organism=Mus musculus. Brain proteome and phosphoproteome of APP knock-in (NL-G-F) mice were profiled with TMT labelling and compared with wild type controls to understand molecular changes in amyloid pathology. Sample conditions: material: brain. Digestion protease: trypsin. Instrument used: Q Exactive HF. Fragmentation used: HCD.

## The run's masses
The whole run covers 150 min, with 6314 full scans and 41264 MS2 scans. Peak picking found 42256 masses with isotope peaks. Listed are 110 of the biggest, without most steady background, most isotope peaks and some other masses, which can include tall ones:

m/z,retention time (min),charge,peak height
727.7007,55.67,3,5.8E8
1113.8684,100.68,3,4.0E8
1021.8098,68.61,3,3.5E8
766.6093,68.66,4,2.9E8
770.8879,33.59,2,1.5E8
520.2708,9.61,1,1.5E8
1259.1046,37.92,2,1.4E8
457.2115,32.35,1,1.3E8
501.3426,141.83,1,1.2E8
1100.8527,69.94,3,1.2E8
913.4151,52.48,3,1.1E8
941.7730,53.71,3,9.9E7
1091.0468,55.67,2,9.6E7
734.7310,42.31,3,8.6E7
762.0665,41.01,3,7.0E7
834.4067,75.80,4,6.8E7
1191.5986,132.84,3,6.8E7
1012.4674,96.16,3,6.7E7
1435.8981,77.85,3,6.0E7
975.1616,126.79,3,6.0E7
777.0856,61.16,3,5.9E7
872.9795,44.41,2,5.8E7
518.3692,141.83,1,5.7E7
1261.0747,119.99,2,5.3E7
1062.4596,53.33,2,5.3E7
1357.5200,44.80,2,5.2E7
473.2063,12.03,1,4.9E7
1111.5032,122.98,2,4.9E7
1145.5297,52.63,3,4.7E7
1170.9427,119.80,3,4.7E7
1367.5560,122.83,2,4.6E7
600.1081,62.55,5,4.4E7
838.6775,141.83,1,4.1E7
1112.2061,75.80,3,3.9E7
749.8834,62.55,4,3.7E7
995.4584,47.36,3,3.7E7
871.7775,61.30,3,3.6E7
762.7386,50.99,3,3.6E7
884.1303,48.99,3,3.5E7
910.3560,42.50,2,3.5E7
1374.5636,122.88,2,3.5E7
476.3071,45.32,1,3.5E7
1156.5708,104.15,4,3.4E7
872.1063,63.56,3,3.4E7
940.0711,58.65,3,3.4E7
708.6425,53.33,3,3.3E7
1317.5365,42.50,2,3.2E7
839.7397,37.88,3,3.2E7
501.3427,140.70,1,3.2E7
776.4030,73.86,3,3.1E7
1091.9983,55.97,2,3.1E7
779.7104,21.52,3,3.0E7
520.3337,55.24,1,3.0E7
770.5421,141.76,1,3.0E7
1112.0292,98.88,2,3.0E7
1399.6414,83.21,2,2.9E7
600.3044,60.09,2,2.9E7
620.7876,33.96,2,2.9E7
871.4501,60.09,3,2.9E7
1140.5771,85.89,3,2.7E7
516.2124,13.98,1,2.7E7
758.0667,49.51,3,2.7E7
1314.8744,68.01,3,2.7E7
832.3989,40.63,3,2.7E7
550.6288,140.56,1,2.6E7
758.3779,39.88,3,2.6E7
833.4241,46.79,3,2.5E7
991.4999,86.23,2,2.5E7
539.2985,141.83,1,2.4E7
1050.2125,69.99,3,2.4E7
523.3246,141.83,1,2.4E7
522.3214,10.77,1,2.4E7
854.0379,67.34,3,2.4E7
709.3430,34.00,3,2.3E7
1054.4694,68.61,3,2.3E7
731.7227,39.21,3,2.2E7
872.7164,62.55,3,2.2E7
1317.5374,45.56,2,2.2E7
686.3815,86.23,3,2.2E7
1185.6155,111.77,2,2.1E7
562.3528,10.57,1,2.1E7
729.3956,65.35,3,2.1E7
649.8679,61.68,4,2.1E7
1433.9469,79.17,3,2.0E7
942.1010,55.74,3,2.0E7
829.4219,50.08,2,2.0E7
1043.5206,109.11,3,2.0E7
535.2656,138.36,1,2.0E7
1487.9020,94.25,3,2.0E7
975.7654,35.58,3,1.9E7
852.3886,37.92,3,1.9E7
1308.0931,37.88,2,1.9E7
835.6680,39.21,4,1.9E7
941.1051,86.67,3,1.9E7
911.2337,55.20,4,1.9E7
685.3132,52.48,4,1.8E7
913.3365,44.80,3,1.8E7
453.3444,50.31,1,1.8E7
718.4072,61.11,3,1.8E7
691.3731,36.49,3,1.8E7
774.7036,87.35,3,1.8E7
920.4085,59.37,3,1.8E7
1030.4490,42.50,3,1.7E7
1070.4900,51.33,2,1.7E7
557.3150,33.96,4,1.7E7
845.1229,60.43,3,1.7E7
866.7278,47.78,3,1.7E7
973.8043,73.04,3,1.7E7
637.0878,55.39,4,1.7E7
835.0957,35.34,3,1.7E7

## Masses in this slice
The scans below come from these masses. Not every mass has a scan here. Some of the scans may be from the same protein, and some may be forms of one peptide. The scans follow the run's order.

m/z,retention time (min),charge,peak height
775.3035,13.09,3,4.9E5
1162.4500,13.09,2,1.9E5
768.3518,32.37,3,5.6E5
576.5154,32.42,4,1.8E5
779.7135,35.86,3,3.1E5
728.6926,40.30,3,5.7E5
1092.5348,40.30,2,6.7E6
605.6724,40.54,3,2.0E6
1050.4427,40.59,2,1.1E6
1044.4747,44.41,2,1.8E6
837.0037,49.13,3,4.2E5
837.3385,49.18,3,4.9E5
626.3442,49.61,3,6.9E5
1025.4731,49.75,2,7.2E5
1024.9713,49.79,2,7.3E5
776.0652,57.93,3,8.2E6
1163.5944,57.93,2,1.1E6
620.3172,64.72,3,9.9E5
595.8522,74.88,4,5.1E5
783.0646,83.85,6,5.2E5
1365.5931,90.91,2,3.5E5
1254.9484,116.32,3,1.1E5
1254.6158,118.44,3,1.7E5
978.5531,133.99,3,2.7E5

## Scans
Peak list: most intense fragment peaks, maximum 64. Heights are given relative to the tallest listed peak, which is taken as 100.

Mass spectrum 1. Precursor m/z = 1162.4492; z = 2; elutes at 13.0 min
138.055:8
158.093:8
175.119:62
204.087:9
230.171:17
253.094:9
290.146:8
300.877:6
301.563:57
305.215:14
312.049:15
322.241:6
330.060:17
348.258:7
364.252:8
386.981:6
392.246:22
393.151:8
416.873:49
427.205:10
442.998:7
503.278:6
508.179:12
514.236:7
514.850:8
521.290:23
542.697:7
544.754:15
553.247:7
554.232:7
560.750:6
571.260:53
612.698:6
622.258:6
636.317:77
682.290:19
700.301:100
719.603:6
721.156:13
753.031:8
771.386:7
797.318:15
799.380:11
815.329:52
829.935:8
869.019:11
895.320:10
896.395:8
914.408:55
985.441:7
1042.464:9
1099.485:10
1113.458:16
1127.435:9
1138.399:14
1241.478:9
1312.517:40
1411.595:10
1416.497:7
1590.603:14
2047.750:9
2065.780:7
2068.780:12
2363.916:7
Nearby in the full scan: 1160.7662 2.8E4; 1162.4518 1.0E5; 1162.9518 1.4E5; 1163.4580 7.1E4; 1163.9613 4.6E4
What each peak is: 175.119 -> y1 +R, 290.146 -> y2 +D, 427.205 -> y3 +H, 514.236 -> y4 +S, 571.260 -> y5 +G, 700.301 -> y6 +E, 815.329 -> y7 +D, 392.246 -> b1 +[+304.2071]-S, 521.290 -> b2 +E, 636.317 -> b3 +D, 799.380 -> b4 +Y, 914.408 -> b5 +D, 985.441 -> b6 +A, 1042.464 -> b7 +G, 1099.485 -> b8 +G, 158.093 -> y1-NH3, 553.247 -> y5-H2O, 554.232 -> y5-NH3, 682.290 -> y6-H2O, 797.318 -> y7-H2O, 1127.435 -> y10-H3PO4, 1241.478 -> y12-H3PO4, 1312.517 -> y13-H3PO4, 1590.603 -> y15-H3PO4, 503.278 -> b2-H2O, 896.395 -> b5-H2O, 1411.595 -> b11-H3PO4, 364.252 -> a1, 771.386 -> a4, 1113.458 -> precursor-H3PO4++, 253.094 -> internal-HD, 305.215 -> whole tag
Call: [+304.2071]-SEDYDAGGS[+79.9663]QDDEGSHDR
Est. probability: 99%
Protein: BTB/POZ domain-containing protein 8 (Btbd8, D3YUB6)

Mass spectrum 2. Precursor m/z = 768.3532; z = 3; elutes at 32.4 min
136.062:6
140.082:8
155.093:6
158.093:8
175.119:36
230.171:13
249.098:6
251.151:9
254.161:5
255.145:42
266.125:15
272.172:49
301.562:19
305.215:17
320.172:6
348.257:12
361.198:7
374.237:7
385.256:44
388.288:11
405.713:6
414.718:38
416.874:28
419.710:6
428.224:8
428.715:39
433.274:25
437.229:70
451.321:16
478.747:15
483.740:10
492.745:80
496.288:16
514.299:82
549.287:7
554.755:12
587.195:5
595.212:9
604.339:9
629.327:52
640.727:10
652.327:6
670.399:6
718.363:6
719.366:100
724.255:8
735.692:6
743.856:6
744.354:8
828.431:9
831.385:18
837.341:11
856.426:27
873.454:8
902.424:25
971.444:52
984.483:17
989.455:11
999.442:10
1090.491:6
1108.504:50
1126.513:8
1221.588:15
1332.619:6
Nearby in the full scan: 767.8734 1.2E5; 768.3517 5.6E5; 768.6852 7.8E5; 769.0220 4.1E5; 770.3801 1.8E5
What each peak is: 175.119 -> y1 +R, 272.172 -> y2 +P, 385.256 -> y3 +I, 514.299 -> y4 +E, 629.327 -> y5 +D, 744.354 -> y6 +D, 831.385 -> y7 +S, 902.424 -> y8 +A, 433.274 -> b1 +[+304.2071]-Q, 604.339 -> b4 +GGG, 719.366 -> b5 +D, 856.426 -> b6 +H, 428.715 -> b6++, 984.483 -> b7 +Q, 492.745 -> b7++, 549.287 -> b8++ +I, 158.093 -> y1-NH3, 254.161 -> y2-H2O, 255.145 -> y2-NH3, 496.288 -> y4-H2O, 971.444 -> y9-H3PO4, 1108.504 -> y10-H3PO4, 554.755 -> y10-H3PO4++, 1221.588 -> y11-H3PO4, 743.856 -> y13-H3PO4++, 419.710 -> b6-H2O++, 483.740 -> b7-H2O++, 652.327 -> b10-H3PO4++, 828.431 -> a6, 735.692 -> precursor-H3PO4+++, 251.151 -> internal-IH, 266.125 -> internal-HQ, 305.215 -> whole tag
Call: [+304.2071]-QGGGDHQIHS[+79.9663]ASDDEIPR
Est. probability: 99%
Protein: BTB/POZ domain-containing protein 8 (Btbd8, D3YUB6)

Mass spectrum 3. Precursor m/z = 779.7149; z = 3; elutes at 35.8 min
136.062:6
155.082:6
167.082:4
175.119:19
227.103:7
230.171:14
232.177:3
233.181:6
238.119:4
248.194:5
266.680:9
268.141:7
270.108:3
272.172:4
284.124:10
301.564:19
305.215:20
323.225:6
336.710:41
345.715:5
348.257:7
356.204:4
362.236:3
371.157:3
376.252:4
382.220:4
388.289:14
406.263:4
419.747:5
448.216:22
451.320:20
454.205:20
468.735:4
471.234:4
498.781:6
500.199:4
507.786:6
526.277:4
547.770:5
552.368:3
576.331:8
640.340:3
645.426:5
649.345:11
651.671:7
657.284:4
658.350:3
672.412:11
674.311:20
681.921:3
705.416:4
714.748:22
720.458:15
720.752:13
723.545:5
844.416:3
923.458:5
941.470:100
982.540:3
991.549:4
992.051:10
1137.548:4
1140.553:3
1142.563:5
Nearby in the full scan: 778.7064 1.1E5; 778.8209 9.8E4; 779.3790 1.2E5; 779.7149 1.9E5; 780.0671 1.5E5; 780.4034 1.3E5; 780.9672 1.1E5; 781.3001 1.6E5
What each peak is: 175.119 -> y1 +R, 448.216 -> y4 +GSE, 674.311 -> y6 +PE, 844.416 -> y8 +GL, 941.470 -> y9 +P, 471.234 -> y9++, 376.252 -> b1 +[+304.2071]-A, 266.680 -> b2++ +R, 657.284 -> y6-NH3, 923.458 -> y9-H2O, 672.412 -> b4-H3PO4, 336.710 -> b4-H3PO4++, 468.735 -> b6-H2O++, 507.786 -> b8-H3PO4++, 547.770 -> b8-H2O++, 649.345 -> b11-H3PO4++, 348.257 -> a1, 155.082 -> internal-PG, 227.103 -> internal-PE, 270.108 -> internal-DPG, 284.124 -> internal-PAD, 371.157 -> internal-SPAD, 500.199 -> internal-PEGSE, 305.215 -> whole tag
Call: [+304.2071]-ARAS[+79.9663]PSASPADPGLPEGSER selected as M+1
Est. probability: 65%
Runners-up: [+304.2071]-ARASPSAS[+79.9663]PADPGLPEGSER selected as M+1 (confidence 25%)
Protein: Regulator of G-protein signaling 20 (Rgs20, Q9QZB1)

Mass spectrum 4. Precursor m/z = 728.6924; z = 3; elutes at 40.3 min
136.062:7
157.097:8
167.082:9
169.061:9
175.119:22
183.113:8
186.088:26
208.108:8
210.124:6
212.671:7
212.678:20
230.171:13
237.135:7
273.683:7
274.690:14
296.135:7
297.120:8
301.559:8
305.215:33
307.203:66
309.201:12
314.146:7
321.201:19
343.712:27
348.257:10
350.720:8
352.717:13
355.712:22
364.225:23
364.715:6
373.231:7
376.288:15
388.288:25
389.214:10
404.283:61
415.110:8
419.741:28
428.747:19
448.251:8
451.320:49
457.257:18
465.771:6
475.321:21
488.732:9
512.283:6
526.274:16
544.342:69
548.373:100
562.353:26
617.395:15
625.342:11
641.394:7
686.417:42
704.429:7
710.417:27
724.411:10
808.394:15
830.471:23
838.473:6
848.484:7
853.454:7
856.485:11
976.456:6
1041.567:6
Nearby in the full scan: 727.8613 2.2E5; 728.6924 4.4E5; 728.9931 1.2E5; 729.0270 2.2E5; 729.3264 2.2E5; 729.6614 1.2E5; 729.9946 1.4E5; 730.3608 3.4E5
What each peak is: 451.320 -> y1 +K[+304.2071], 548.373 -> y2 +P, 274.690 -> y2++, 404.283 -> b1 +[+304.2071]-V, 475.321 -> b2 +A, 617.395 -> y3-H3PO4, 309.201 -> y3-H3PO4++, 704.429 -> y4-H3PO4, 352.717 -> y4-H3PO4++, 848.484 -> y6-H3PO4, 544.342 -> b3-H3PO4, 641.394 -> b4-H3PO4, 808.394 -> b5-H2O, 856.485 -> b6-H3PO4, 1041.567 -> b8-H3PO4, 376.288 -> a1, 314.146 -> internal-QGQ, 305.215 -> whole tag
Call: [+304.2071]-VAS[+79.9663]PSQGQVGSSS[+79.9663]PK[+304.2071]
Est. probability: 90%
Runners-up: [+304.2071]-VASPS[+79.9663]QGQVGSSS[+79.9663]PK[+304.2071] (confidence 5%)
Protein: Plakophilin-4 (Pkp4, Q68FH0)

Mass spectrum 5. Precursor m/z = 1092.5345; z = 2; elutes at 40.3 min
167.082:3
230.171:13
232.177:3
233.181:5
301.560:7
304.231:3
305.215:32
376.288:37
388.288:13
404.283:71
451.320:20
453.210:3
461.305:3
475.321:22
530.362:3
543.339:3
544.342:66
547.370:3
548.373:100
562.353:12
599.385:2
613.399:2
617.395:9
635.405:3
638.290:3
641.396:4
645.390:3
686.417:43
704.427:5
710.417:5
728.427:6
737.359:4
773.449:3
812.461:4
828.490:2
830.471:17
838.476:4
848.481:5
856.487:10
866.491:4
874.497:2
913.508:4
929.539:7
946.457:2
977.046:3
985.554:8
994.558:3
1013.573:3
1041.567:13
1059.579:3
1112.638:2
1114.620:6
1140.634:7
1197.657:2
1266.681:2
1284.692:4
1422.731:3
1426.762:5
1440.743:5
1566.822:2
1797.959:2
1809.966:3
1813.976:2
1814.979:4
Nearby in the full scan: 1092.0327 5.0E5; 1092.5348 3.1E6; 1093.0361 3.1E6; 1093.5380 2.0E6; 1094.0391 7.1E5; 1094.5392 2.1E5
What each peak is: 451.320 -> y1 +K[+304.2071], 548.373 -> y2 +P, 946.457 -> y6, 404.283 -> b1 +[+304.2071]-V, 475.321 -> b2 +A, 562.353 -> b3 +S, 530.362 -> y2-H2O, 617.395 -> y3-H3PO4, 704.427 -> y4-H3PO4, 848.481 -> y6-H3PO4, 544.342 -> b3-H2O, 641.396 -> b4-H2O, 728.427 -> b5-H3PO4, 856.487 -> b6-H3PO4, 913.508 -> b7-H3PO4, 1041.567 -> b8-H3PO4, 1140.634 -> b9-H3PO4, 1197.657 -> b10-H3PO4, 1284.692 -> b11-H3PO4, 376.288 -> a1, 305.215 -> whole tag
Call: [+304.2071]-VASPS[+79.9663]QGQVGSSS[+79.9663]PK[+304.2071]
Est. probability: 35%
Runners-up: [+304.2071]-VASPS[+79.9663]QGQVGSS[+79.9663]SPK[+304.2071] (confidence 35%); [+304.2071]-VAS[+79.9663]PSQGQVGSSS[+79.9663]PK[+304.2071] (confidence 15%); [+304.2071]-VAS[+79.9663]PSQGQVGSS[+79.9663]SPK[+304.2071] (confidence 15%)
Protein: Plakophilin-4 (Pkp4, Q68FH0)

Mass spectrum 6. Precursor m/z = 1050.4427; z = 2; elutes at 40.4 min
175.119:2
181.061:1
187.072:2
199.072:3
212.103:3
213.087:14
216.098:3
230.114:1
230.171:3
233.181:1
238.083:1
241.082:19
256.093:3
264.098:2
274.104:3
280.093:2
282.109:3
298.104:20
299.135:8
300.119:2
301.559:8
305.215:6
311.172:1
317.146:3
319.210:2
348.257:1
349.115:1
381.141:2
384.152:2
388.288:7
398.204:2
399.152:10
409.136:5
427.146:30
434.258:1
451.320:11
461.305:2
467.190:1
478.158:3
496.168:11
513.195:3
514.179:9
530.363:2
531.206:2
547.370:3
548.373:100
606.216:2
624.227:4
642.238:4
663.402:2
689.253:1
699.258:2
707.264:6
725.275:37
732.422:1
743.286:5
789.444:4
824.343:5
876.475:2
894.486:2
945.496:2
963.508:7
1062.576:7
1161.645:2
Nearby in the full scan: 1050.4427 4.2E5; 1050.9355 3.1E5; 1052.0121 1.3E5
What each peak is: 451.320 -> y1 +K[+304.2071], 548.373 -> y2 +P, 663.402 -> y3 +D, 530.363 -> y2-H2O, 732.422 -> y4-H3PO4, 789.444 -> y5-H3PO4, 876.475 -> y6-H3PO4, 963.508 -> y7-H3PO4, 1062.576 -> y8-H3PO4, 1161.645 -> y9-H3PO4, 241.082 -> b2-H3PO4, 298.104 -> b3-H3PO4, 427.146 -> b4-H3PO4, 514.179 -> b5-H3PO4, 642.238 -> b6-H3PO4, 743.286 -> b7-H3PO4, 187.072 -> internal-EG, 212.103 -> internal-QT-H2O, 213.087 -> internal-DP, 216.098 -> internal-SQ, 230.114 -> internal-QT, 256.093 -> internal-GES-H2O, 274.104 -> internal-GES, 299.135 -> internal-SQT-H2O, 317.146 -> internal-SQT, 305.215 -> whole tag
Call: [+42.0106]-S[+79.9663]EGESQTVVSSGS[+79.9663]DPK[+304.2071]
Est. probability: 50%
Runners-up: [+42.0106]-S[+79.9663]EGESQTVVS[+79.9663]SGSDPK[+304.2071] (confidence 40%); [+42.0106]-S[+79.9663]EGESQTVVSS[+79.9663]GSDPK[+304.2071] (confidence 5%)
Protein: Nuclear receptor-binding protein (Nrbp1, Q99J45)

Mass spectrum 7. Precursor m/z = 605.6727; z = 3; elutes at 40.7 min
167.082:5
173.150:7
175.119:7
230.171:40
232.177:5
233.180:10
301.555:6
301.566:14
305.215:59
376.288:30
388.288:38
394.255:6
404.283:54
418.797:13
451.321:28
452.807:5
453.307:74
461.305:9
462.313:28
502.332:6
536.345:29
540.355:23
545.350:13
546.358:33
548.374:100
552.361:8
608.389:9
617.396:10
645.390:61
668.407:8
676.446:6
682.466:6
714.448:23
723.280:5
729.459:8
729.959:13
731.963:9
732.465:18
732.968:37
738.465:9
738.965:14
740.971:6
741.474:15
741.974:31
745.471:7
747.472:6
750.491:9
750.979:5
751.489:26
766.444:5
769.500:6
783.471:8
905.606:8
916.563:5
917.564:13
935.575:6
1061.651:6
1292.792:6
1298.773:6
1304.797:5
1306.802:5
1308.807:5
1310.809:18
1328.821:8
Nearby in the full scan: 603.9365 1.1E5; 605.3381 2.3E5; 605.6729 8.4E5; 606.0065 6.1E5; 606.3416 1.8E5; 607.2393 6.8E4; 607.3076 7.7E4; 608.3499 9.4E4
What each peak is: no assignments
Call: no confident match

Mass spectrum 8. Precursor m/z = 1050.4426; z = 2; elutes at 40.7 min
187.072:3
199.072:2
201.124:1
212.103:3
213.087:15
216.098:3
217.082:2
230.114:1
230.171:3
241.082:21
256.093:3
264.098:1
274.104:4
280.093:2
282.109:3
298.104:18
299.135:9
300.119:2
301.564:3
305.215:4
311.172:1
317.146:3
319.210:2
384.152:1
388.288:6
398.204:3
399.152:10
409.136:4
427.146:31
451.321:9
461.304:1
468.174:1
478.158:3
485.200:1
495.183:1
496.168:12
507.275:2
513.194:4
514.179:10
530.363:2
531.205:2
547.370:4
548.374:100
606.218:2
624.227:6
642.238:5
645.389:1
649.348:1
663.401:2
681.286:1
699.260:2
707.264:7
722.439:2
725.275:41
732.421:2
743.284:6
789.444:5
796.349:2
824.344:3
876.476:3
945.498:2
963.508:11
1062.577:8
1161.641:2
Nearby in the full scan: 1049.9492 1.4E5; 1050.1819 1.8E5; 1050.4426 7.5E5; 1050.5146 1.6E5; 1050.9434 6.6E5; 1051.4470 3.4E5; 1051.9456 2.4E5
What each peak is: 451.321 -> y1 +K[+304.2071], 548.374 -> y2 +P, 663.401 -> y3 +D, 530.363 -> y2-H2O, 645.389 -> y3-H2O, 732.421 -> y4-H3PO4, 789.444 -> y5-H3PO4, 876.476 -> y6-H3PO4, 963.508 -> y7-H3PO4, 1062.577 -> y8-H3PO4, 1161.641 -> y9-H3PO4, 241.082 -> b2-H3PO4, 298.104 -> b3-H3PO4, 427.146 -> b4-H3PO4, 514.179 -> b5-H3PO4, 642.238 -> b6-H3PO4, 743.284 -> b7-H3PO4, 187.072 -> internal-EG, 199.072 -> internal-ES-H2O, 201.124 -> internal-TV, 212.103 -> internal-QT-H2O, 213.087 -> internal-DP, 216.098 -> internal-SQ, 217.082 -> internal-ES, 230.114 -> internal-QT, 256.093 -> internal-GES-H2O, 274.104 -> internal-GES, 299.135 -> internal-SQT-H2O, 317.146 -> internal-SQT, 305.215 -> whole tag
Call: [+42.0106]-S[+79.9663]EGESQTVVSSGS[+79.9663]DPK[+304.2071]
Est. probability: 95%
Protein: Nuclear receptor-binding protein (Nrbp1, Q99J45)

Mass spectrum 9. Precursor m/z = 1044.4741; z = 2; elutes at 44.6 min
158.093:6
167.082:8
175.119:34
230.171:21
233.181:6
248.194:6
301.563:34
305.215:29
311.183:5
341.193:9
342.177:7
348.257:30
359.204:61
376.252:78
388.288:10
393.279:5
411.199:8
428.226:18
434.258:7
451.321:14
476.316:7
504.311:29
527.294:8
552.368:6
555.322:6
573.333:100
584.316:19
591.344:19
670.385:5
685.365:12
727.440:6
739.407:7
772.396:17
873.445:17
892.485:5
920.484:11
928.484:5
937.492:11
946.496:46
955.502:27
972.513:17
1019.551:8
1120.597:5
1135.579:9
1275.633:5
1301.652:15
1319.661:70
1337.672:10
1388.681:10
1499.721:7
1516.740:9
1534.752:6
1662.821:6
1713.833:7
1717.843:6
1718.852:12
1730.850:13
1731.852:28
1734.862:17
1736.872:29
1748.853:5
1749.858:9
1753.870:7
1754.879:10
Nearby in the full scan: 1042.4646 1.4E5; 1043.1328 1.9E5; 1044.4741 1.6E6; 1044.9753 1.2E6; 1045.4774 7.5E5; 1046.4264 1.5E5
What each peak is: 175.119 -> y1 +R, 359.204 -> y3 +PS, 376.252 -> b1 +[+304.2071]-A, 504.311 -> b2 +Q, 158.093 -> y1-NH3, 341.193 -> y3-H2O, 342.177 -> y3-NH3, 428.226 -> y4-H3PO4, 527.294 -> y5-H3PO4, 584.316 -> y6-H3PO4, 685.365 -> y7-H3PO4, 772.396 -> y8-H3PO4, 873.445 -> y9-H3PO4, 972.513 -> y10-H3PO4, 1135.579 -> y11-H3PO4, 1319.661 -> y13-H3PO4, 573.333 -> b3-H3PO4, 670.385 -> b4-H3PO4, 920.484 -> b6-H3PO4, 1019.551 -> b7-H3PO4, 1120.597 -> b8-H3PO4, 348.257 -> a1, 476.316 -> a2, 305.215 -> whole tag
Call: [+304.2071]-AQS[+79.9663]PSYVTSTGVS[+79.9663]PSR
Est. probability: 80%
Runners-up: [+304.2071]-AQSPS[+79.9663]YVTSTGVS[+79.9663]PSR (confidence 20%)
Protein: Plakophilin-4 (Pkp4, Q68FH0)

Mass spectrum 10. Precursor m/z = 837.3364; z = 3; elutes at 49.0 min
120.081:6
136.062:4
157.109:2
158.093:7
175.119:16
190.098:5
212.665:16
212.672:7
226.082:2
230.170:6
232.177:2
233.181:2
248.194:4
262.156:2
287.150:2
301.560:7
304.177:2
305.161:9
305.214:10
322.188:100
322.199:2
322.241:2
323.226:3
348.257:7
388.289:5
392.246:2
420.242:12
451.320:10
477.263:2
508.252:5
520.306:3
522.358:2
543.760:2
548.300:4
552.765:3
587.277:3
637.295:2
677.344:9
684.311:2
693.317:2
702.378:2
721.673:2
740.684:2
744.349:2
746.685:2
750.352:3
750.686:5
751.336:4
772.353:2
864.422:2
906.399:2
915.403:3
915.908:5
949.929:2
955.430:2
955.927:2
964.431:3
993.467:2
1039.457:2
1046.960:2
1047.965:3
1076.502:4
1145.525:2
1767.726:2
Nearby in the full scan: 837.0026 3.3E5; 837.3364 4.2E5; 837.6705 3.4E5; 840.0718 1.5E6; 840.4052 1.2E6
What each peak is: 175.119 -> y1 +R, 322.188 -> y2 +F, 508.252 -> y4 +AD, 637.295 -> y5 +E, 751.336 -> y6 +N, 864.422 -> y7 +I, 993.467 -> y8 +E, 420.242 -> b1 +[+304.2071]-D, 477.263 -> b2 +G, 548.300 -> b3 +A, 677.344 -> b4 +E, 157.109 -> y1-H2O, 158.093 -> y1-NH3, 304.177 -> y2-H2O, 305.161 -> y2-NH3, 1076.502 -> y9-CH4SO, 552.765 -> b8-H3PO4++, 392.246 -> a1, 520.306 -> a3, 120.081 -> Imm-F, 305.214 -> whole tag
Call: [+304.2071]-DGAES[+79.9663]SRDS[+79.9663]M[+15.9949]EINEADFR selected as M+1
Est. probability: 45%
Runners-up: [+304.2071]-DGAESS[+79.9663]RDS[+79.9663]M[+15.9949]EINEADFR selected as M+1 (confidence 45%); [+304.2071]-DGAES[+79.9663]S[+79.9663]RDSM[+15.9949]EINEADFR selected as M+1 (confidence 5%)
Protein: Brefeldin A-inhibited guanine nucleotide-exchange protein 3 (Arfgef3, Q3UGY8)

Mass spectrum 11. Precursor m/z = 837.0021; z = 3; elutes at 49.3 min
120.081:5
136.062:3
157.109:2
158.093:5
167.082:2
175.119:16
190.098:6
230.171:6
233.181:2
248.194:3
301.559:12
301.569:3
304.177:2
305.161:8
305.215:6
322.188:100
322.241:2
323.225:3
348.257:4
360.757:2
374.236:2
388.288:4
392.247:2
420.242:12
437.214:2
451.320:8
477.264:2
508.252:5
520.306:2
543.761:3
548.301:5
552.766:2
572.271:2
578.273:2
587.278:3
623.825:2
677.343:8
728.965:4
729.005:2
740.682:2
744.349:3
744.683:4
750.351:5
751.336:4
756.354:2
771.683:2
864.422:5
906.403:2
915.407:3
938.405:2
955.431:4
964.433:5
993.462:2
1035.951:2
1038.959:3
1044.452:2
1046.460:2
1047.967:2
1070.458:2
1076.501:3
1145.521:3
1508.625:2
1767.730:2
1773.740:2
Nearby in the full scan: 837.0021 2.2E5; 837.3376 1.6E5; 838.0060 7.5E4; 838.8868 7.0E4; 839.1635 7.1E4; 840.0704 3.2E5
What each peak is: 175.119 -> y1 +R, 322.188 -> y2 +F, 437.214 -> y3 +D, 508.252 -> y4 +A, 751.336 -> y6 +NE, 864.422 -> y7 +I, 993.462 -> y8 +E, 420.242 -> b1 +[+304.2071]-D, 477.264 -> b2 +G, 548.301 -> b3 +A, 677.343 -> b4 +E, 157.109 -> y1-H2O, 158.093 -> y1-NH3, 304.177 -> y2-H2O, 305.161 -> y2-NH3, 1076.501 -> y9-CH4SO, 1070.458 -> b7-NH3, 552.766 -> b8-H3PO4++, 392.247 -> a1, 520.306 -> a3, 120.081 -> Imm-F, 305.215 -> whole tag
Call: [+304.2071]-DGAESS[+79.9663]RDS[+79.9663]M[+15.9949]EINEADFR
Est. probability: 45%
Runners-up: [+304.2071]-DGAES[+79.9663]SRDS[+79.9663]M[+15.9949]EINEADFR (confidence 45%)
Protein: Brefeldin A-inhibited guanine nucleotide-exchange protein 3 (Arfgef3, Q3UGY8)

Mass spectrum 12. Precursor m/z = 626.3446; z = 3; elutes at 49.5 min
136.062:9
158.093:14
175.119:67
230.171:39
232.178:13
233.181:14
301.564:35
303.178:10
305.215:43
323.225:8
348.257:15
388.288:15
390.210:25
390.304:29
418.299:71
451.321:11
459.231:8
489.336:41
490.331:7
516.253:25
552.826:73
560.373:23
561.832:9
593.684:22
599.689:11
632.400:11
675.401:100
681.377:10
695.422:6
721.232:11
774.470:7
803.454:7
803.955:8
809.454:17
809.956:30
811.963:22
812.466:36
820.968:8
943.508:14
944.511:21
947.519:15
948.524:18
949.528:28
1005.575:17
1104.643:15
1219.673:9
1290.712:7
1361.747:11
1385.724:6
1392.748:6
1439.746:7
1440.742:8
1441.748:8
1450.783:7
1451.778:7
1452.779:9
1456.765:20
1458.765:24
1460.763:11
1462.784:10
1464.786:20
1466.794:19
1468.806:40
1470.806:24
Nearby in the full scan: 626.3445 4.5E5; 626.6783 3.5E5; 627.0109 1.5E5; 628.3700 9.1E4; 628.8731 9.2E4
What each peak is: 175.119 -> y1 +R, 303.178 -> y2 +Q, 390.210 -> y3 +S, 418.299 -> b1 +[+304.2071]-L, 489.336 -> b2 +A, 560.373 -> b3 +A, 675.401 -> b4 +D, 774.470 -> b5 +V, 632.400 -> b7++ +GK[+304.2071], 158.093 -> y1-NH3, 459.231 -> y4-H3PO4, 516.253 -> y5-H3PO4, 1005.575 -> y7-H3PO4, 1104.643 -> y8-H3PO4, 552.826 -> y8-H3PO4++, 1219.673 -> y9-H3PO4, 1290.712 -> y10-H3PO4, 1361.747 -> y11-H3PO4, 681.377 -> y11-H3PO4++, 695.422 -> b9-H3PO4++, 390.304 -> a1, 593.684 -> precursor-H3PO4+++, 490.331 -> internal-GK[+304.2071], 305.215 -> whole tag
Call: [+304.2071]-LAADVGK[+304.2071]GS[+79.9663]SQR
Est. probability: 98%
Protein: ADP/ATP translocase 1 (Slc25a4, P48962)

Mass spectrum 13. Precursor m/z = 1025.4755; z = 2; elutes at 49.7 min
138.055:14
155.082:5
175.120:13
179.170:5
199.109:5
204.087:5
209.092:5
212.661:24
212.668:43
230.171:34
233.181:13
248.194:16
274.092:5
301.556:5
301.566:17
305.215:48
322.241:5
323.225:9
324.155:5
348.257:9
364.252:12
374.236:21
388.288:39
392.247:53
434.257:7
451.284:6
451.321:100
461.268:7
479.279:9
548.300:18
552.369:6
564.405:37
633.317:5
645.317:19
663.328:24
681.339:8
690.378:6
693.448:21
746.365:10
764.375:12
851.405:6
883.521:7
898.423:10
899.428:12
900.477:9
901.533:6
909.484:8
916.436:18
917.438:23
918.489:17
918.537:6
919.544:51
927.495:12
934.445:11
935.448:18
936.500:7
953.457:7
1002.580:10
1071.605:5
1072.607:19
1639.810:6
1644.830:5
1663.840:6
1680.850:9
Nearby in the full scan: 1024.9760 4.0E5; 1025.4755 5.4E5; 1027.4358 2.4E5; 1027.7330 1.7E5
What each peak is: 451.321 -> y1 +K[+304.2071], 564.405 -> y2 +L, 693.448 -> y3 +E, 919.544 -> y5 +PE, 392.247 -> b1 +[+304.2071]-S, 479.279 -> b2 +S, 681.339 -> b4 +SD, 901.533 -> y5-H2O, 1002.580 -> y6-H3PO4, 461.268 -> b2-H2O, 548.300 -> b3-H2O, 663.328 -> b4-H2O, 764.375 -> b5-H3PO4, 851.405 -> b6-H3PO4, 364.252 -> a1, 451.284 -> a2, 305.215 -> whole tag
Call: [+304.2071]-SSSDT[+79.9663]ST[+79.9663]PEELK[+304.2071] selected as M+1
Est. probability: 60%
Runners-up: [+304.2071]-SSSDTS[+79.9663]T[+79.9663]PEELK[+304.2071] selected as M+1 (confidence 25%); [+304.2071]-SSS[+79.9663]DTST[+79.9663]PEELK[+304.2071] selected as M+1 (confidence 5%)
Protein: BTB/POZ domain-containing protein 8 (Btbd8, D3YUB6)

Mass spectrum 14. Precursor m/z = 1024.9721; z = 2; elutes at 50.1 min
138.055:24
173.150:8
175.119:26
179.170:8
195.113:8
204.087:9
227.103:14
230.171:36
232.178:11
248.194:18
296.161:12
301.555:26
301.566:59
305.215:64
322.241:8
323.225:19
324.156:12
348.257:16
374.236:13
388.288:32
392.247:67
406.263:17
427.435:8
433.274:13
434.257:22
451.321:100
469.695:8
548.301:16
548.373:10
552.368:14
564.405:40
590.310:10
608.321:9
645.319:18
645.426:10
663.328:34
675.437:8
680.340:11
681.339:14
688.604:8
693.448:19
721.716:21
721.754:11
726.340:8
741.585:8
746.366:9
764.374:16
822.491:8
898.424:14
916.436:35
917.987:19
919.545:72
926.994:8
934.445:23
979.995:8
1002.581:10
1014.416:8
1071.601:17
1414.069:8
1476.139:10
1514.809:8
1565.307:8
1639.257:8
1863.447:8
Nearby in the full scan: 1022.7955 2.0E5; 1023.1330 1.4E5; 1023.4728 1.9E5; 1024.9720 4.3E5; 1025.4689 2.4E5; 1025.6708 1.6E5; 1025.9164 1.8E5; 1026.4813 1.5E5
What each peak is: 451.321 -> y1 +K[+304.2071], 564.405 -> y2 +L, 693.448 -> y3 +E, 822.491 -> y4 +E, 919.545 -> y5 +P, 392.247 -> b1 +[+304.2071]-S, 681.339 -> b4 +SSD, 675.437 -> y3-H2O, 1002.581 -> y6-H3PO4, 548.301 -> b3-H2O, 663.328 -> b4-H2O, 764.374 -> b5-H3PO4, 305.215 -> whole tag
Call: [+304.2071]-SSSDT[+79.9663]ST[+79.9663]PEELK[+304.2071]
Est. probability: 60%
Runners-up: [+304.2071]-SSSDTS[+79.9663]T[+79.9663]PEELK[+304.2071] (confidence 30%); [+304.2071]-SSSDT[+79.9663]S[+79.9663]TPEELK[+304.2071] (confidence 5%)
Protein: BTB/POZ domain-containing protein 8 (Btbd8, D3YUB6)

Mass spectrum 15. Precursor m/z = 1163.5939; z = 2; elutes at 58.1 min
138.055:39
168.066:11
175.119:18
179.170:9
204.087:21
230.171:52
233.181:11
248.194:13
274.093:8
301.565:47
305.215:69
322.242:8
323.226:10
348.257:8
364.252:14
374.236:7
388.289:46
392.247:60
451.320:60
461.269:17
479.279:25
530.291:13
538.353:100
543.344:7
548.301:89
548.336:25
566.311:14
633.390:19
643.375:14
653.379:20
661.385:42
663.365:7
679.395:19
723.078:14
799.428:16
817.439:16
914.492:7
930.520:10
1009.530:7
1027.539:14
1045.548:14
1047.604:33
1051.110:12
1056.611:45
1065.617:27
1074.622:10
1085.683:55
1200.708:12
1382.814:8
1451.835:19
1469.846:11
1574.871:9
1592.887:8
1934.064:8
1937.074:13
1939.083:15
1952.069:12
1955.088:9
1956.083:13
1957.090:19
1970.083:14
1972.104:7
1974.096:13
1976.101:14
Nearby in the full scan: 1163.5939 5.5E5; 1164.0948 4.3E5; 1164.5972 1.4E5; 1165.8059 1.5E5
What each peak is: 451.320 -> y1 +K[+304.2071], 538.353 -> y2 +S, 653.379 -> y3 +D, 1085.683 -> y4 +K[+304.2071], 1200.708 -> y5 +D, 392.247 -> b1 +[+304.2071]-S, 479.279 -> b2 +S, 566.311 -> b3 +S, 679.395 -> b4 +I, 1382.814 -> y7-H3PO4, 461.269 -> b2-H2O, 548.301 -> b3-H2O, 661.385 -> b4-H2O, 364.252 -> a1, 663.365 -> internal-DK[+304.2071]D, 305.215 -> whole tag
Call: [+304.2071]-SSSIS[+79.9663]S[+79.9663]IDK[+304.2071]DSK[+304.2071]
Est. probability: 95%
Protein: Syntaxin-binding protein 5-like (Stxbp5l, Q5DQR4)

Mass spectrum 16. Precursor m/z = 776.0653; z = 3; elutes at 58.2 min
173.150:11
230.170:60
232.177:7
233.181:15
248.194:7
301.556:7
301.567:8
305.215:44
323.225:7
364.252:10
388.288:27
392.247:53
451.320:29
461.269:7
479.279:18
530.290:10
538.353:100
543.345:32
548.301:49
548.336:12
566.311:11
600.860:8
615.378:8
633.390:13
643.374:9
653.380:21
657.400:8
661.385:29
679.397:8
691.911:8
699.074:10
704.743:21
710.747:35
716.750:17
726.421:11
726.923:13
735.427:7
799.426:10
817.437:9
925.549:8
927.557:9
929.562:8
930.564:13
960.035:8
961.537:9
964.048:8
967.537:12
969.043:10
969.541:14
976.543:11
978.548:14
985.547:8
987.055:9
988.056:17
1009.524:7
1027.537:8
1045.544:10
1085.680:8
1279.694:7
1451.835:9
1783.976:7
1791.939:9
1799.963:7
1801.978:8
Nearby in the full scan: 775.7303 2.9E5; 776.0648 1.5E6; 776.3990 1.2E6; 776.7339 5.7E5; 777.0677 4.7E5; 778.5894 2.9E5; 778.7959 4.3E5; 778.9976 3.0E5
The same neutral mass as scan 15, in a different charge state and at about the same time. Recurring here: scan 15's b1, b2, b3, b4, y1, y2, y3 and y4.
What each peak is: 451.320 -> y1 +K[+304.2071], 538.353 -> y2 +S, 653.380 -> y3 +D, 1085.680 -> y4 +K[+304.2071], 543.345 -> y4++, 600.860 -> y5++ +D, 657.400 -> y6++ +I, 392.247 -> b1 +[+304.2071]-S, 479.279 -> b2 +S, 566.311 -> b3 +S, 679.397 -> b4 +I, 691.911 -> y7-H3PO4++, 461.269 -> b2-H2O, 548.301 -> b3-H2O, 661.385 -> b4-H2O, 364.252 -> a1, 305.215 -> whole tag
Call: [+304.2071]-SSSIS[+79.9663]S[+79.9663]IDK[+304.2071]DSK[+304.2071]
Est. probability: 95%
Protein: Syntaxin-binding protein 5-like (Stxbp5l, Q5DQR4)

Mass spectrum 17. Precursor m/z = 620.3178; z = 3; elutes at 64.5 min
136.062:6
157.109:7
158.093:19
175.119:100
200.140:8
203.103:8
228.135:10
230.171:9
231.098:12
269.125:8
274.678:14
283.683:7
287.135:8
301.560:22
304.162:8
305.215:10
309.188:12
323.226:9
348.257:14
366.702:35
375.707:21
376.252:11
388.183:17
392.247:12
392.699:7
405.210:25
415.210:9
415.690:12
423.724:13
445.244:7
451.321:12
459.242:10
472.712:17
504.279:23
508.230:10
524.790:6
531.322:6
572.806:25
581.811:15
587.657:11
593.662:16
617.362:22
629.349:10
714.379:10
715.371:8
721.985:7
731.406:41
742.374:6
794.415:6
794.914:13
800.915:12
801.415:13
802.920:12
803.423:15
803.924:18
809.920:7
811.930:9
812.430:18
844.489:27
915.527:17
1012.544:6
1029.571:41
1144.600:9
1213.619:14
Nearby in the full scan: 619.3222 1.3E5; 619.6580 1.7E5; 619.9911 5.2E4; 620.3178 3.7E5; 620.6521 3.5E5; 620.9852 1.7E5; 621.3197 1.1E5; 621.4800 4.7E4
What each peak is: 175.119 -> y1 +R, 304.162 -> y2 +E, 405.210 -> y3 +T, 504.279 -> y4 +V, 617.362 -> y5 +L, 309.188 -> y5++, 731.406 -> y6 +N, 844.489 -> y7 +L, 915.527 -> y8 +A, 1029.571 -> y9 +N, 1144.600 -> y10 +D, 572.806 -> y10++, 392.247 -> b1 +[+304.2071]-S, 274.678 -> b2++ +R, 415.690 -> b4++ +S[+79.9663]D, 472.712 -> b5++ +N, 508.230 -> b6++ +A, 157.109 -> y1-H2O, 158.093 -> y1-NH3, 287.135 -> y2-NH3, 388.183 -> y3-NH3, 714.379 -> y6-NH3, 1012.544 -> y9-NH3, 1213.619 -> y11-H3PO4, 531.322 -> b2-NH3, 366.702 -> b4-H3PO4++, 423.724 -> b5-H3PO4++, 459.242 -> b6-H3PO4++, 629.349 -> b9-H3PO4++, 587.657 -> precursor-H3PO4+++, 200.140 -> internal-LN-CO, 203.103 -> internal-TE-CO, 228.135 -> internal-LN, 231.098 -> internal-TE, 305.215 -> whole tag
Call: [+304.2071]-SRS[+79.9663]DNALNLVTER
Est. probability: 99%
Protein: Prickle-like protein 1 (Prickle1, Q3U5C7)

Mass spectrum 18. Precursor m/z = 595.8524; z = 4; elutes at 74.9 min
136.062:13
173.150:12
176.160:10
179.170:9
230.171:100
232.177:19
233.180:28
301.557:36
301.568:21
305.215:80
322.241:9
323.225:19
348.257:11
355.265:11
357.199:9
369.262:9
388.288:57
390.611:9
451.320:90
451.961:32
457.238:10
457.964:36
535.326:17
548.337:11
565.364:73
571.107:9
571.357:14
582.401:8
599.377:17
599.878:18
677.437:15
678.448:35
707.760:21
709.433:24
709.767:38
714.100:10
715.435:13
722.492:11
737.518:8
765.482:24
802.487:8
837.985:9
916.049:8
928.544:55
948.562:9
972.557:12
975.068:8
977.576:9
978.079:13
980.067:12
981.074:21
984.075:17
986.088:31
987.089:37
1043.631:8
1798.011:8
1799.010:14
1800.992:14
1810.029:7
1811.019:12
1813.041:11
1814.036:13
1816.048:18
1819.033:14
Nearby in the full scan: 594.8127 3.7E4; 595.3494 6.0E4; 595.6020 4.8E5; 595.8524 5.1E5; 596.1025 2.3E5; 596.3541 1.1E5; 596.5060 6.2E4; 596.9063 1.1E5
What each peak is: 451.320 -> y1 +K[+304.2071], 565.364 -> y2 +N, 678.448 -> y3 +L, 765.482 -> y4 +S, 928.544 -> y5 +Y, 737.518 -> b1 +[+304.2071]-K[+304.2071], 369.262 -> b1++, 390.611 -> b2+++ +K[+304.2071], 548.337 -> y2-NH3, 677.437 -> b4-H3PO4++, 802.487 -> b6-H3PO4++, 1798.011 -> b7-NH3, 916.049 -> b8-H3PO4++, 571.107 -> precursor-H3PO4++++, 305.215 -> whole tag, 571.357 -> precursor-H3PO4++++ M+1, 1799.010 -> b7-NH3 M+1
Call: [+304.2071]-K[+304.2071]K[+304.2071]S[+79.9663]DYSLNK[+304.2071] selected as M+1
Est. probability: 98%
Protein: Syndetin (Vps50, Q8CI71)

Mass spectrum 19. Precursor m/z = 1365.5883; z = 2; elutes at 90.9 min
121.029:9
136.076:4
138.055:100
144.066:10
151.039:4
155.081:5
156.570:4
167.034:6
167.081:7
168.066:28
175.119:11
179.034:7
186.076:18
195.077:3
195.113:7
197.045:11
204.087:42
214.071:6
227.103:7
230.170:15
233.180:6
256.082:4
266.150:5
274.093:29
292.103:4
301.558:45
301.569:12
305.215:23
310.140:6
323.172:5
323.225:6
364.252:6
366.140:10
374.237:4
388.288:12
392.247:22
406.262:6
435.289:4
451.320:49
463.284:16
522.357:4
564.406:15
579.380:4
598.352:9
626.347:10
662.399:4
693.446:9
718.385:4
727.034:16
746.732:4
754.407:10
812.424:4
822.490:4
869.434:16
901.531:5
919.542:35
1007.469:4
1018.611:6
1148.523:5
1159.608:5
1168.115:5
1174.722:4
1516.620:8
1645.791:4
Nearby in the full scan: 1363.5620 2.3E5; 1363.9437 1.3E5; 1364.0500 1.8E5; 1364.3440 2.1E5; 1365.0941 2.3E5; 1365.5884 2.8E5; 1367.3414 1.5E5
What each peak is: 451.320 -> y1 +K[+304.2071], 564.406 -> y2 +L, 693.446 -> y3 +E, 822.490 -> y4 +E, 919.542 -> y5 +P, 1018.611 -> y6 +V, 392.247 -> b1 +[+304.2071]-S, 463.284 -> b2 +A, 626.347 -> b3 +Y, 754.407 -> b4 +Q, 869.434 -> b5 +D, 901.531 -> y5-H2O, 364.252 -> a1, 435.289 -> a2, 598.352 -> a3, 136.076 -> Imm-Y, 305.215 -> whole tag
Call: [+304.2071]-SAYQDY[+79.9663]DS[+79.9663]DSDVPEELK[+304.2071] selected as M+1
Est. probability: 50%
Runners-up: [+304.2071]-SAYQDY[+79.9663]DSDS[+79.9663]DVPEELK[+304.2071] selected as M+1 (confidence 25%); [+304.2071]-SAYQDYDS[+79.9663]DS[+79.9663]DVPEELK[+304.2071] selected as M+1 (confidence 20%)
Protein: Syndetin (Vps50, Q8CI71)

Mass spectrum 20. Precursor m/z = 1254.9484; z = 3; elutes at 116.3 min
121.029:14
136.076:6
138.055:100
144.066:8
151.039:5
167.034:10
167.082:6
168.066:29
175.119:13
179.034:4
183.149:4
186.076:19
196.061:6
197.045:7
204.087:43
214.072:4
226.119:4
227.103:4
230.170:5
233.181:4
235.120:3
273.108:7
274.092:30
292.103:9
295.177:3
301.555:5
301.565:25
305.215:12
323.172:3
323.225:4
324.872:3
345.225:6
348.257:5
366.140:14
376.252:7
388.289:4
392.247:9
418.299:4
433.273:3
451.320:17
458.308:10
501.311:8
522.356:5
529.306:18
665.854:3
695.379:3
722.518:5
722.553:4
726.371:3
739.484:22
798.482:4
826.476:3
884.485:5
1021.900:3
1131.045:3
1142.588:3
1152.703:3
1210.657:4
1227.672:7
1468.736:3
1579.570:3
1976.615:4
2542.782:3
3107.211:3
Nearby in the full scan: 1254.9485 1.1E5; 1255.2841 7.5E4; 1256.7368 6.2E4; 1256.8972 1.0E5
What each peak is: 175.119 -> y1 +R, 345.225 -> y3 +GI, 458.308 -> y4 +L, 739.484 -> y7 +PAL, 392.247 -> b1 +[+304.2071]-S, 529.306 -> b2 +H, 826.476 -> b5 +PSL, 1227.672 -> y13-H3PO4, 695.379 -> b4-H2O, 1468.736 -> b11-NH3, 501.311 -> a2, 798.482 -> a5, 305.215 -> whole tag
Call: [+304.2071]-SHPSLSTTNQQM[+15.9949]S[+79.9663]PIIQSVGSTSSS[+79.9663]PALLGIR selected as M+1
Est. probability: 35%
Runners-up: [+304.2071]-SHPSLSTTNQQM[+15.9949]SPIIQS[+79.9663]VGSTSSS[+79.9663]PALLGIR selected as M+1 (confidence 10%); [+304.2071]-SHPSLSTTNQQM[+15.9949]S[+79.9663]PIIQSVGSTS[+79.9663]SSPALLGIR selected as M+1 (confidence 5%); [+304.2071]-SHPSLSTTNQQM[+15.9949]S[+79.9663]PIIQSVGS[+79.9663]TSSSPALLGIR selected as M+1 (confidence 5%)
Protein: Plakophilin-4 (Pkp4, Q68FH0), if the peptide is right

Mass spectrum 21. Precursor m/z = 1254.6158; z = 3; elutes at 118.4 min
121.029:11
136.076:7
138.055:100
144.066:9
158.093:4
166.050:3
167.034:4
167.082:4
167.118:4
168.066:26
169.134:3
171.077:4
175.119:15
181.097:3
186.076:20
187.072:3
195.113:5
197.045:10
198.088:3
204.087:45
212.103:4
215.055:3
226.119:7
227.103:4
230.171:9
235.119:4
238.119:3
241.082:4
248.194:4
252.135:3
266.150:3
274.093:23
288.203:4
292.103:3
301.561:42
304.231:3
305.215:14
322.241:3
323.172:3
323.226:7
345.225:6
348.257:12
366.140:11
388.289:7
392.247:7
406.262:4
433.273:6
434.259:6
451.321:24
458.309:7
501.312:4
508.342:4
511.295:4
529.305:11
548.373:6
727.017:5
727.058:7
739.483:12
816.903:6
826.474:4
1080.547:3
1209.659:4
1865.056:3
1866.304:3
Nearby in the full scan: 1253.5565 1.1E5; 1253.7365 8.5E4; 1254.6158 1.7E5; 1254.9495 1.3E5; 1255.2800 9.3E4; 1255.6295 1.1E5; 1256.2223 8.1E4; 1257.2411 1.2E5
What each peak is: 175.119 -> y1 +R, 288.203 -> y2 +I, 345.225 -> y3 +G, 458.309 -> y4 +L, 739.483 -> y7 +PAL, 1080.547 -> y10 +SSS[+79.9663], 392.247 -> b1 +[+304.2071]-S, 529.305 -> b2 +H, 826.474 -> b5 +PSL, 816.903 -> b12++, 158.093 -> y1-NH3, 1865.056 -> y19-H3PO4, 511.295 -> b2-H2O, 501.312 -> a2, 305.215 -> whole tag
Call: [+304.2071]-SHPSLSTTNQQM[+15.9949]S[+79.9663]PIIQSVGSTSSS[+79.9663]PALLGIR
Est. probability: 50%
Runners-up: [+304.2071]-SHPSLSTTNQQM[+15.9949]S[+79.9663]PIIQSVGSTS[+79.9663]SSPALLGIR (confidence 10%); [+304.2071]-SHPSLSTTNQQM[+15.9949]S[+79.9663]PIIQSVGSTSS[+79.9663]SPALLGIR (confidence 5%); [+304.2071]-SHPSLSTTNQQM[+15.9949]SPIIQSVGS[+79.9663]TSSS[+79.9663]PALLGIR (confidence 5%)
Protein: Plakophilin-4 (Pkp4, Q68FH0), if the peptide is right

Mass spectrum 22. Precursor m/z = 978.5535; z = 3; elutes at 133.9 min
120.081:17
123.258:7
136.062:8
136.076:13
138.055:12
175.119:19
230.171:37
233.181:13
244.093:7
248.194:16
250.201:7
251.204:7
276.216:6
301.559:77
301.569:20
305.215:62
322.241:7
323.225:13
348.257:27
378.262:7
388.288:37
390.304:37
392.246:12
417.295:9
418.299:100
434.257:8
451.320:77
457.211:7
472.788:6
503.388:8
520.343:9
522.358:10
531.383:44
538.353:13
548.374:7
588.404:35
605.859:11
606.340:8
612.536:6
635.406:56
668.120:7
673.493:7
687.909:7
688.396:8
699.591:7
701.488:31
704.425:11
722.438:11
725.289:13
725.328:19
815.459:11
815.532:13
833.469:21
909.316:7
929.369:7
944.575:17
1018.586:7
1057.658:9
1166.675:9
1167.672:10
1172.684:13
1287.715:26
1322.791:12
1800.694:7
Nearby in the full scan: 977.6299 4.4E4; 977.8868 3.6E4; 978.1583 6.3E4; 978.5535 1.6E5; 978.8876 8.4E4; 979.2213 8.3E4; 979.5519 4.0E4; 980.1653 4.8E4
What each peak is: 451.320 -> y1 +K[+304.2071], 538.353 -> y2 +S, 635.406 -> y3 +P, 418.299 -> b1 +[+304.2071]-L, 531.383 -> b2 +L, 588.404 -> b3 +G, 701.488 -> b4 +L, 815.532 -> b5 +N, 944.575 -> b6 +E, 1057.658 -> b7 +L, 1172.684 -> b8 +D, 1287.715 -> b9 +D, 520.343 -> y2-H2O, 704.425 -> y4-H3PO4, 833.469 -> y5-H3PO4, 1322.791 -> y7-H3PO4, 815.459 -> y9-NH3++, 390.304 -> a1, 503.388 -> a2, 673.493 -> a4, 244.093 -> internal-NE, 305.215 -> whole tag
Call: [+304.2071]-LLGLNELDDLLGK[+304.2071]ES[+79.9663]PSK[+304.2071]
Est. probability: 99%
Protein: Plakophilin-4 (Pkp4, Q68FH0)

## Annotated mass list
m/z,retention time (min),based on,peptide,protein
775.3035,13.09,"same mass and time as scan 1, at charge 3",[+304.2071]-SEDYDAGGS[+79.9663]QDDEGSHDR,Btbd8
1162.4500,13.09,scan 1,[+304.2071]-SEDYDAGGS[+79.9663]QDDEGSHDR,Btbd8
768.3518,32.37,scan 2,[+304.2071]-QGGGDHQIHS[+79.9663]ASDDEIPR,Btbd8
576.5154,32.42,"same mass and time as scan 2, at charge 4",[+304.2071]-QGGGDHQIHS[+79.9663]ASDDEIPR,Btbd8
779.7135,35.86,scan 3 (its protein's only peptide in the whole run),[+304.2071]-ARAS[+79.9663]PSASPADPGLPEGSER selected as M+1 (site uncertain),Rgs20 (rests on one peptide)
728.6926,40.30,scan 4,[+304.2071]-VAS[+79.9663]PSQGQVGSSS[+79.9663]PK[+304.2071] (site uncertain),Pkp4
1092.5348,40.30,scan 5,[+304.2071]-VASPS[+79.9663]QGQVGSSS[+79.9663]PK[+304.2071] (site uncertain),Pkp4
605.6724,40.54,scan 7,unassigned,-
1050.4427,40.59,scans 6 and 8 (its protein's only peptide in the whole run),[+42.0106]-S[+79.9663]EGESQTVVSSGS[+79.9663]DPK[+304.2071],Nrbp1 (rests on one peptide)
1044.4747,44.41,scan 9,[+304.2071]-AQS[+79.9663]PSYVTSTGVS[+79.9663]PSR (site uncertain),Pkp4
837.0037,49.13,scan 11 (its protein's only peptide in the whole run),[+304.2071]-DGAESS[+79.9663]RDS[+79.9663]M[+15.9949]EINEADFR (site uncertain),Arfgef3 (rests on one peptide)
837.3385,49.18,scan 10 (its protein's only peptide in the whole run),[+304.2071]-DGAES[+79.9663]SRDS[+79.9663]M[+15.9949]EINEADFR selected as M+1 (site uncertain),Arfgef3 (rests on one peptide)
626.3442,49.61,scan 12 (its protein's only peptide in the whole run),[+304.2071]-LAADVGK[+304.2071]GS[+79.9663]SQR,Slc25a4 (rests on one peptide)
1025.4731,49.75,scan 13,[+304.2071]-SSSDT[+79.9663]ST[+79.9663]PEELK[+304.2071] selected as M+1 (site uncertain),Btbd8
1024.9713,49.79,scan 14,[+304.2071]-SSSDT[+79.9663]ST[+79.9663]PEELK[+304.2071] (site uncertain),Btbd8
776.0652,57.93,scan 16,[+304.2071]-SSSIS[+79.9663]S[+79.9663]IDK[+304.2071]DSK[+304.2071],Stxbp5l
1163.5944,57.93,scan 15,[+304.2071]-SSSIS[+79.9663]S[+79.9663]IDK[+304.2071]DSK[+304.2071],Stxbp5l
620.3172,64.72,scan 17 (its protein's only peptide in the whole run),[+304.2071]-SRS[+79.9663]DNALNLVTER,Prickle1 (rests on one peptide)
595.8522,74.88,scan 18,[+304.2071]-K[+304.2071]K[+304.2071]S[+79.9663]DYSLNK[+304.2071] selected as M+1,Vps50
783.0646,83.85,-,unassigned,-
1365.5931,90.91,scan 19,[+304.2071]-SAYQDY[+79.9663]DS[+79.9663]DSDVPEELK[+304.2071] selected as M+1 (site uncertain),Vps50
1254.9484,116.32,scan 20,[+304.2071]-SHPSLSTTNQQM[+15.9949]S[+79.9663]PIIQSVGSTSSS[+79.9663]PALLGIR selected as M+1 (only a guess),"Pkp4, if the peptide is right"
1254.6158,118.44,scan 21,[+304.2071]-SHPSLSTTNQQM[+15.9949]S[+79.9663]PIIQSVGSTSSS[+79.9663]PALLGIR (only a guess),"Pkp4, if the peptide is right"
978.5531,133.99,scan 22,[+304.2071]-LLGLNELDDLLGK[+304.2071]ES[+79.9663]PSK[+304.2071],Pkp4

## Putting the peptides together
- Scans 1, 2, 13 and 14: 3 peptides of BTB/POZ domain-containing protein 8 (Btbd8, D3YUB6). These scans cover residues 1226-1243, 1260-1271 and 1286-1303 of its 1751 residues.
- Scans 4, 5, 9 and 22: 3 peptides of Plakophilin-4 (Pkp4, Q68FH0). These scans cover residues 218-233, 324-338 and 761-778 of its 1190 residues. Scans 20 and 21 may belong here too.
- Scans 18 and 19: 2 peptides of Syndetin (Vps50, Q8CI71). These scans cover residues 552-568 and 593-601 of its 964 residues.